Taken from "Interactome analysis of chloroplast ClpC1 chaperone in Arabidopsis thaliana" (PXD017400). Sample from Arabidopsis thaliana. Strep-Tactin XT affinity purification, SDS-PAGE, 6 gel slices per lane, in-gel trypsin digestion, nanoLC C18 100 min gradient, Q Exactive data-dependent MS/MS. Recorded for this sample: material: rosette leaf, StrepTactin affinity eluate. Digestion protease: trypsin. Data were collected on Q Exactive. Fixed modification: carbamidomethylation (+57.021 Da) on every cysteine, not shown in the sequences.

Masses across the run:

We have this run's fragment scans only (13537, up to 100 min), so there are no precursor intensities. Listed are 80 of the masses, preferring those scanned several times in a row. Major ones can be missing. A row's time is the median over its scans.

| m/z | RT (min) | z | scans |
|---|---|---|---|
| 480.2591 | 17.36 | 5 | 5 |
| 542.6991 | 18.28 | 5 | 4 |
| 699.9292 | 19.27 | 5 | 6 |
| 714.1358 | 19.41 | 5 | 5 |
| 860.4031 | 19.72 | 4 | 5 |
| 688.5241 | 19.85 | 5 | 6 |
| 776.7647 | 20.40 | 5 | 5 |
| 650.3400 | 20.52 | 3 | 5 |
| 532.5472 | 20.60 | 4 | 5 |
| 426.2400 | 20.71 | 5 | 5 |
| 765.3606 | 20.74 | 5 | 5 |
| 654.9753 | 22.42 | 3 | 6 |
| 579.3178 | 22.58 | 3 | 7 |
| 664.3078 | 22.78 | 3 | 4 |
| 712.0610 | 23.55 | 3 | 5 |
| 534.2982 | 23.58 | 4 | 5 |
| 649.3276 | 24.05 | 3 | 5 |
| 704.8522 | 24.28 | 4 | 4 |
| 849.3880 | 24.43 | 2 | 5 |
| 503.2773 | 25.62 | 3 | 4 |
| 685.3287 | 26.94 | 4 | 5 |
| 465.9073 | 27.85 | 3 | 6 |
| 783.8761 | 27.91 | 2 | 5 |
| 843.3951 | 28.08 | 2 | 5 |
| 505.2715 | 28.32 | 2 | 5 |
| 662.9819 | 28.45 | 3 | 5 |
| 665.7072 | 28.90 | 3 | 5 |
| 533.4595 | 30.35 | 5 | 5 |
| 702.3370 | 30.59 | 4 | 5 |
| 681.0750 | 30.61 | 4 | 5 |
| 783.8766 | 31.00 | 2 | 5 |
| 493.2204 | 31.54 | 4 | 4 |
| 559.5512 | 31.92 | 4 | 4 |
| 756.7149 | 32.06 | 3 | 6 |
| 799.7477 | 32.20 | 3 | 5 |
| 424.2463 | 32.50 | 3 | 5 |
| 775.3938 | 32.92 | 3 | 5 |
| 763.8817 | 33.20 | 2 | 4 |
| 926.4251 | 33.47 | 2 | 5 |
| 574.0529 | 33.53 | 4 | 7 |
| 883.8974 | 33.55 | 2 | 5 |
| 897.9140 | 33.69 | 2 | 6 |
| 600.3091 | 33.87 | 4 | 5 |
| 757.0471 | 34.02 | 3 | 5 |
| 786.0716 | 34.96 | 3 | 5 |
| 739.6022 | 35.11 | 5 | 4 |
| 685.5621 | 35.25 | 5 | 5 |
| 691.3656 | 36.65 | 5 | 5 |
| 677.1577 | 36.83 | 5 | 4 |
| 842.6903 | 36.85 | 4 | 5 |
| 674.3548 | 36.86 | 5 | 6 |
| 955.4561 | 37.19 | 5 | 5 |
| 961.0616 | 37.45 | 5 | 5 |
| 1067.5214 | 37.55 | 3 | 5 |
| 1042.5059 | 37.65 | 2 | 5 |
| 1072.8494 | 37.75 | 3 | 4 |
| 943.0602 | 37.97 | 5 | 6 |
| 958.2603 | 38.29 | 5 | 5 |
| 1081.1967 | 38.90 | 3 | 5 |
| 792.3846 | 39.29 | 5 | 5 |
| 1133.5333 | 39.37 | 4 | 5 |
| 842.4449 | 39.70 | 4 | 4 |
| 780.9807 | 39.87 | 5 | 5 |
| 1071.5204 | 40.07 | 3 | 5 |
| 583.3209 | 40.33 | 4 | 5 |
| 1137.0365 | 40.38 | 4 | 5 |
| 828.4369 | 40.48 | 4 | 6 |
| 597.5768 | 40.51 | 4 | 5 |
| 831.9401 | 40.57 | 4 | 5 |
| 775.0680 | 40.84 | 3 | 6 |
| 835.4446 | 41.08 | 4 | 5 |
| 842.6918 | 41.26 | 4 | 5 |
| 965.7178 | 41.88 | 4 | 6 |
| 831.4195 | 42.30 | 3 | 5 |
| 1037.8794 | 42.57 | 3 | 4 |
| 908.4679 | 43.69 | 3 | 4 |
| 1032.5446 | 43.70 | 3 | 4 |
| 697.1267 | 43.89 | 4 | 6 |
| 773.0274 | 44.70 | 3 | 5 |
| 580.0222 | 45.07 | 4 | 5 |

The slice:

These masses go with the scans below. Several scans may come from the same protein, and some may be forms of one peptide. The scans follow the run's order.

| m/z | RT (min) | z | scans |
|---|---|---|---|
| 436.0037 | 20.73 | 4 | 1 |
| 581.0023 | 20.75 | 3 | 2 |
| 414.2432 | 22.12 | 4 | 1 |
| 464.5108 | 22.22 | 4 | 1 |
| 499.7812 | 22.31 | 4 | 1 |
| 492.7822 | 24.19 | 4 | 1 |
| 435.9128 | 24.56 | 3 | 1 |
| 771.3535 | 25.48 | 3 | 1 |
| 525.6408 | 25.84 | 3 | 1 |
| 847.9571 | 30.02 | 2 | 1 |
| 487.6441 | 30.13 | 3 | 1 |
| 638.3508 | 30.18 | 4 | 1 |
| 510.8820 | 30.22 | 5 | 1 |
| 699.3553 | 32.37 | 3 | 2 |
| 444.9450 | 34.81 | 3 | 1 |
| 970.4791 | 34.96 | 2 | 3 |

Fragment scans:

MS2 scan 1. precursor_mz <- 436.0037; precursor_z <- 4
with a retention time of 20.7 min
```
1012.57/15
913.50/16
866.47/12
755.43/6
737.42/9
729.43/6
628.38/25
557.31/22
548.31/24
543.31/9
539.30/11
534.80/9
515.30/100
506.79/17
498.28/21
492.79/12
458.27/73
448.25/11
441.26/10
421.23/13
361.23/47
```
Ions assigned: y3 361.23, y4 458.27, y5 515.30, y6 628.38, y7 729.43, b8 913.50, b9 1012.57, b9(2+) 506.79, b10(2+) 557.31, b8-H2O(2+) 448.25, b9-NH3(2+) 498.28, b10-H2O(2+) 548.31
Best hit: TKEPKVETVTLGPSVR - 90%

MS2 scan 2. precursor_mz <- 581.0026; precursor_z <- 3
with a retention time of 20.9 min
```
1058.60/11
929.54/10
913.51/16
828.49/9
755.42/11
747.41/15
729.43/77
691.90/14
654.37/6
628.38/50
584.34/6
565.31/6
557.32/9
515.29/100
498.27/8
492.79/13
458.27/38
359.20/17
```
Same neutral mass as scan 1, in a different charge state and at about the same time. The peaks in common include that scan's b8, b10(2+), y4, y5, y6 and y7.
Ions assigned: y4 458.27, y5 515.29, y6 628.38, y7 729.43, y8 828.49, y9 929.54, y10 1058.60, y13(2+) 691.90, b5 584.34, b8 913.51, b10(2+) 557.32, y5-NH3 498.27, y14-H2O(2+) 747.41
Best hit: TKEPKVETVTLGPSVR - 99%

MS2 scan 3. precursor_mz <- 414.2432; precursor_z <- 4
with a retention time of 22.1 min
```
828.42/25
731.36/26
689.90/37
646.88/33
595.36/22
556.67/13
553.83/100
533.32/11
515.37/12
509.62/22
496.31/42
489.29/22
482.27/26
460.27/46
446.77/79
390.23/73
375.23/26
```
Ions assigned: y4 533.32, y6(2+) 390.23, y7(2+) 446.77, y8(2+) 496.31, y9(2+) 553.83, y12(2+) 689.90, y12(3+) 460.27
Best hit: KFSGKDVIFVTTRR - 90%

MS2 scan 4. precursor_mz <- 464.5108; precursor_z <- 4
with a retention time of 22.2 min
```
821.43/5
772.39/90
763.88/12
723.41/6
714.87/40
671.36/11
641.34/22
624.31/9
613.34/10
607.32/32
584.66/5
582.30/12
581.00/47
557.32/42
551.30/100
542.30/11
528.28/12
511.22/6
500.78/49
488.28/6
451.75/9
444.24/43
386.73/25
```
Ions assigned: y6(2+) 386.73, y7(2+) 444.24, y8(2+) 500.78, y9(2+) 551.30, y14(3+) 557.32, y15(3+) 581.00, b6 641.34, b10(2+) 542.30, b5-NH3 511.22, b6-NH3 624.31, a6 613.34
Best hit: NAARDLLTLDEKSPRR - 90%

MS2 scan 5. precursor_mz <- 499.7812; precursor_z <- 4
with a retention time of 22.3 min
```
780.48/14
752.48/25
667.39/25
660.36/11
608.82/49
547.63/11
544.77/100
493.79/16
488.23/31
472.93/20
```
Ions assigned: y7(2+) 488.23, y8(2+) 544.77, y9(2+) 608.82, y11(3+) 472.93, b7 667.39, b8 780.48, a8 752.48
Best hit: GPVRGISLKLQEEERER - 90%

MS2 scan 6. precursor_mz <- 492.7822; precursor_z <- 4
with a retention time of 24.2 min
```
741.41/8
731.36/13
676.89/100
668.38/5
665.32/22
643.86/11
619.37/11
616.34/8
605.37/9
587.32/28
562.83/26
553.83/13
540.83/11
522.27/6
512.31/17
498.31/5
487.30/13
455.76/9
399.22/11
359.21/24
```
Ions assigned: y3 359.21, y4 487.30, y5 616.34, y6 731.36, y11(2+) 643.86, b7(2+) 399.22, b8(2+) 455.76, b9(2+) 512.31, b10(2+) 562.83, b11(2+) 619.37, b12(2+) 676.89, b13(2+) 741.41, b10-H2O(2+) 553.83, b12-NH3(2+) 668.38, int. RDLL 498.31
Best hit: IRNAARDLLTLDEKSPR - 99%

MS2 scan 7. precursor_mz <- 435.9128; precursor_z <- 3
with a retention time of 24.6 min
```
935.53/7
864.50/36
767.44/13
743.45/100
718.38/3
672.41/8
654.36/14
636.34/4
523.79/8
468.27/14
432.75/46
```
Ions assigned: y5 654.36, y6 767.44, y7 864.50, y7(2+) 432.75, y8 935.53, y8(2+) 468.27, y9-H2O(2+) 523.79
Best hit: AGLEAPLEQIHK - 90%

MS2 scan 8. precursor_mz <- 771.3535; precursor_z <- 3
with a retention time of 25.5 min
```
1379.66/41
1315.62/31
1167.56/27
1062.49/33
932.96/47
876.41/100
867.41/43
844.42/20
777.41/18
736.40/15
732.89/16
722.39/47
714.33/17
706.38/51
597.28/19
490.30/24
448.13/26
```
Ions assigned: y4 490.30, y6 706.38, y7 777.41, y12 1379.66, y16(2+) 876.41, y17(2+) 932.96, b3 448.13, y16-H2O(2+) 867.41
Best hit: (ac)-M(ox)EEITDGVNNM(ox)NLATDSQKK - 90%

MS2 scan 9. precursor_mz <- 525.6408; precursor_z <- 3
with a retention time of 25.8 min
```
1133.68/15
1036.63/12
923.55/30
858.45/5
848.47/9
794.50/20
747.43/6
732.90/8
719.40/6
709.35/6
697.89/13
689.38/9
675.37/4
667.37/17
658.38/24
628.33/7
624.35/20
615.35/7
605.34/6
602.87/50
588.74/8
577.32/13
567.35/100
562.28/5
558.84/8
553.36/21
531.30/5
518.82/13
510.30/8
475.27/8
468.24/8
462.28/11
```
Against scan 7, the neutral mass is about 269.18 Da heavier. Shifted by that mass, divided by the ion's charge: that scan's y5 to 923.55 (y7 here), y6 to 1036.63 (y8 here), y7 to 1133.68 (y9 here), y7(2+) to 567.35 (y9(2+) here), y8(2+) to 602.87 (y10(2+) here).
Ions assigned: y4 553.36, y6 794.50, y7 923.55, y7(2+) 462.28, y8 1036.63, y8(2+) 518.82, y9 1133.68, y9(2+) 567.35, y10(2+) 602.87, y8-NH3(2+) 510.30, y9-NH3(2+) 558.84, y11-H2O(2+) 658.38, int. PLEQ 468.24
Best hit: AGLEAPLEQIHKIR - 99%

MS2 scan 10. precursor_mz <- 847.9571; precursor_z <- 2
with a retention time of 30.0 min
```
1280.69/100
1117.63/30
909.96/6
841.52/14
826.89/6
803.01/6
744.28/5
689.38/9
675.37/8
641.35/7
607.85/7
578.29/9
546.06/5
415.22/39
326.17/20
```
Ions assigned: y4 415.22, y5 578.29, b8 841.52, b10 1117.63, b11 1280.69, b12(2+) 689.38
Best hit: KLTGKDVVFEYPVEA - 90%

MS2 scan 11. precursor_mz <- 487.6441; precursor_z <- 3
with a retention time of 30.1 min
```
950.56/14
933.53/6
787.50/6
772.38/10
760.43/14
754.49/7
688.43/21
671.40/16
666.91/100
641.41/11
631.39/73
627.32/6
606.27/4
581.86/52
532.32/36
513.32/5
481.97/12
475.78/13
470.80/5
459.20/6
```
Ions assigned: y5 688.43, y6 787.50, y7 950.56, y7(2+) 475.78, y8(2+) 532.32, y9(2+) 581.86, y10(2+) 631.39, y11(2+) 666.91, y5-NH3 671.40, y7-NH3 933.53, precursor-NH3(3+) 481.97
Best hit: KAVVIYVPFRLR - 99%
Probable second peptide in the scan: SYHAFLASESVIKQIPR/4 at m/z 487.27, with b4 459.20, y4 513.32, b5 606.27, y5 641.41, y6 754.49

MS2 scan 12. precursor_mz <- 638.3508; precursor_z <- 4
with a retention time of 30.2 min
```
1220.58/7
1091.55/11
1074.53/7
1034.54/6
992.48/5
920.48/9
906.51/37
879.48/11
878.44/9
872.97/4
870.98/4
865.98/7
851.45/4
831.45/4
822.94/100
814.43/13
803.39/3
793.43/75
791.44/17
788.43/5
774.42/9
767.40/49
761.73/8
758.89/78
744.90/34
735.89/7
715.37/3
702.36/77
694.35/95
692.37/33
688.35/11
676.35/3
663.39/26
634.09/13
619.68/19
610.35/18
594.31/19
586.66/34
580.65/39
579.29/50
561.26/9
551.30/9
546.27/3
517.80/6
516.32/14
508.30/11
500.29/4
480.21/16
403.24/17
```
Ions assigned: y6 694.35, y7 793.43, y8 906.51, y9(2+) 517.80, b4 546.27, b9(2+) 594.31, b11(2+) 702.36, b12(2+) 758.89, b13(2+) 822.94, b14(2+) 879.48, b14(3+) 586.66, b15(3+) 619.68, y6-H2O 676.35, y15-NH3(2+) 865.98, b13-NH3(2+) 814.43, b14-NH3(2+) 870.98, precursor-NH3(4+) 634.09
Best hit: RPYEKERLDSELKLVGEYGLR - 90%

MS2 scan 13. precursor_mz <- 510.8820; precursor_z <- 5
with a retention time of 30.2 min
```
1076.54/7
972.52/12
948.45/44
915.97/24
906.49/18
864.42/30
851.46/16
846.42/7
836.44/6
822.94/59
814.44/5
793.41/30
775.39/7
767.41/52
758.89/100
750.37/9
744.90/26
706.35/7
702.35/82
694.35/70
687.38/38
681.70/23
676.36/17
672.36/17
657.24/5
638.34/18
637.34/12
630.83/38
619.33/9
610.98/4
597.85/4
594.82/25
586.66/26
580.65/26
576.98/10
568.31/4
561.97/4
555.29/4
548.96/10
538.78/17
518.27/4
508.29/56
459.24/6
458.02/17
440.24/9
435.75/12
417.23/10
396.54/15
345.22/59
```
Same neutral mass as scan 12, in a different charge state and at about the same time. Shared peaks include that scan's b11(2+), b12(2+), b13(2+), b14(3+), y6, y7 and y8.
Ions assigned: y3 345.22, y4 508.29, y5 637.34, y6 694.35, y7 793.41, y8 906.49, b9(3+) 396.54, b11(2+) 702.35, b12(2+) 758.89, b13(2+) 822.94, b13(3+) 548.96, b14(3+) 586.66, b17(3+) 681.70, y5-H2O 619.33, b12-NH3(2+) 750.37
Best hit: RPYEKERLDSELKLVGEYGLR - 90%

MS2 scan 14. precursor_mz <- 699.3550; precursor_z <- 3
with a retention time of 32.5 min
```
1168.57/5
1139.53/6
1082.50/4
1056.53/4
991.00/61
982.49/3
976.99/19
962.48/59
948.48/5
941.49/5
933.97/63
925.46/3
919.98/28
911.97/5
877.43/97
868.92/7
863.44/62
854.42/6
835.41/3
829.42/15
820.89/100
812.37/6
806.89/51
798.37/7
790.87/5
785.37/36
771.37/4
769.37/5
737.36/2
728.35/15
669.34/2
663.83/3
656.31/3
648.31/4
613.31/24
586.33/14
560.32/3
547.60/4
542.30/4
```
Ions assigned: b10(2+) 613.31, b11(2+) 663.83, b12(2+) 728.35, b13(2+) 785.37, b14(2+) 820.89, b15(2+) 877.43, b16(2+) 933.97, b17(2+) 962.48, b18(2+) 991.00, y9-NH3 854.42, b14-NH3(2+) 812.37, b15-NH3(2+) 868.92, b16-NH3(2+) 925.46, b18-NH3(2+) 982.49
Best hit: RFSYALSREDTENAILGGP - 99%

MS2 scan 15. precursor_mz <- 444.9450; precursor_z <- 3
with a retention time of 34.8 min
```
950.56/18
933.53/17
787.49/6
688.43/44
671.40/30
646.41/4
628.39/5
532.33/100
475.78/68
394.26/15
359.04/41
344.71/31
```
Relative to scan 11, this peptide measures about 128.10 Da lighter. Shared peaks include that scan's y5, y6, y7, y7(2+) and y8(2+).
Ions assigned: y5 688.43, y5(2+) 344.71, y6 787.49, y6(2+) 394.26, y7 950.56, y7(2+) 475.78, y8(2+) 532.33, y5-NH3 671.40, y7-NH3 933.53
Best hit: AVVIYVPFRLR - 90%

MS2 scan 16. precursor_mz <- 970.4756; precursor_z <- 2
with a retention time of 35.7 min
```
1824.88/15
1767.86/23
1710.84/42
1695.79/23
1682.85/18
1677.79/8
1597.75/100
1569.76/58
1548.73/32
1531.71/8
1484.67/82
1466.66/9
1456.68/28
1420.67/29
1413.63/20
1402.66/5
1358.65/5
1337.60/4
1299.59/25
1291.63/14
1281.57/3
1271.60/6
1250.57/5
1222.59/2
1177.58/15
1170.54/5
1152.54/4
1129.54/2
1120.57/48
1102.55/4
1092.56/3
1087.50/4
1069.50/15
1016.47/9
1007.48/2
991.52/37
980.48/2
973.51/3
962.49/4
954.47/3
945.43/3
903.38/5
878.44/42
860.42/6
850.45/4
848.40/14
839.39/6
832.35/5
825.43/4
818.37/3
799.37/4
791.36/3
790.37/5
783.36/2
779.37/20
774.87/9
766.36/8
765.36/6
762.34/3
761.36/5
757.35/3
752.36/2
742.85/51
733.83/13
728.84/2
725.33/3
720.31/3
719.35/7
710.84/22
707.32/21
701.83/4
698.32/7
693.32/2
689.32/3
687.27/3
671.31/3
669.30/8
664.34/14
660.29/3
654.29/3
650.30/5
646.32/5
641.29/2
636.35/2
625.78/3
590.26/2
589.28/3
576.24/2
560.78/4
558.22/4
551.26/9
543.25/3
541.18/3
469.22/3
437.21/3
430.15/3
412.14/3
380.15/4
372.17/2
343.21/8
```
Against scan 14, this peptide measures about 156.11 Da lighter. Shifted by that mass, divided by the ion's charge: scan 14's b12(2+) to 650.30 (b11(2+) here), b13(2+) to 707.32 (b12(2+) here), b14(2+) to 742.85 (b13(2+) here), b15(2+) to 799.37 (b14(2+) here).
Ions assigned: y13 1358.65, b4 469.22, b7 825.43, b8 954.47, b9 1069.50, b10 1170.54, b11 1299.59, b11(2+) 650.30, b12 1413.63, b12(2+) 707.32, b13 1484.67, b13(2+) 742.85, b14 1597.75, b14(2+) 799.37, b15 1710.84, b16 1767.86, b17 1824.88, y13-NH3(2+) 671.31, b3-H2O 380.15, b10-H2O 1152.54, b11-H2O 1281.57, b11-H2O(2+) 641.29, b12-H2O(2+) 698.32, b13-H2O 1466.66, b13-H2O(2+) 733.83, b14-H2O(2+) 790.37, a11 1271.60, a13 1456.68, a14 1569.76, a15 1682.85
Best hit: FSYALSREDTENAILGGP - 99%

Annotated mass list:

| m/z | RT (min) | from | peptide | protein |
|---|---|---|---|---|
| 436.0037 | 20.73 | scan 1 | TKEPKVETVTLGPSVR | RPS14B |
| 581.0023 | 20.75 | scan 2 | TKEPKVETVTLGPSVR | RPS14B |
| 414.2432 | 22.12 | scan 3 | KFSGKDVIFVTTRR | RPS7C |
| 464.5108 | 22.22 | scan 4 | NAARDLLTLDEKSPRR | RPS9B |
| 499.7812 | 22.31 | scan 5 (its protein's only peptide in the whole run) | GPVRGISLKLQEEERER | RPS17A (or a close relative) (rests on one peptide) |
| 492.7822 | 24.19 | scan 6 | IRNAARDLLTLDEKSPR | RPS9B |
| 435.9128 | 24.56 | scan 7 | AGLEAPLEQIHK | RPS20B |
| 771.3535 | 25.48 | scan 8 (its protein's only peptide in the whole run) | (ac)-M(ox)EEITDGVNNM(ox)NLATDSQKK | At2g34160 (rests on one peptide) |
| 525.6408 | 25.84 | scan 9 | AGLEAPLEQIHKIR | RPS20B |
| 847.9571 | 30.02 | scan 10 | KLTGKDVVFEYPVEA | RPS7C |
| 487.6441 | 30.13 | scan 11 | KAVVIYVPFRLR | RPS7C (or a close relative) |
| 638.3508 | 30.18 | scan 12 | RPYEKERLDSELKLVGEYGLR | RPS9B |
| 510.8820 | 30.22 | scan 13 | RPYEKERLDSELKLVGEYGLR | RPS9B |
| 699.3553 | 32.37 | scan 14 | RFSYALSREDTENAILGGP | MNB8.2 |
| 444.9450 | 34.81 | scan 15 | AVVIYVPFRLR | RPS7C (or a close relative) |
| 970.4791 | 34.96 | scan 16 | FSYALSREDTENAILGGP | MNB8.2 |

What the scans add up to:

- Scans 3, 10, 11 and 15: 4 peptides of Small ribosomal subunit protein eS7x (RPS7C, Q8LD03). These scans cover residues 59-70, 87-100 and 176-190 of its 190 residues. 2 of the peptides could also come from a close relative.
- Scans 4, 6, 12 and 13: 3 peptides of Small ribosomal subunit protein uS4z (RPS9B, Q9LXG1). These scans cover residues 19-39 and 54-71 of its 198 residues.
- Scans 7 and 9: 2 peptides of Small ribosomal subunit protein uS10y (RPS20B, Q9STY6). These scans cover residues 11-24 of its 122 residues.
- Scans 14 and 16: 2 peptides of At5g52960 (MNB8.2, Q9LVV6). These scans cover residues 152-170 of its 170 residues.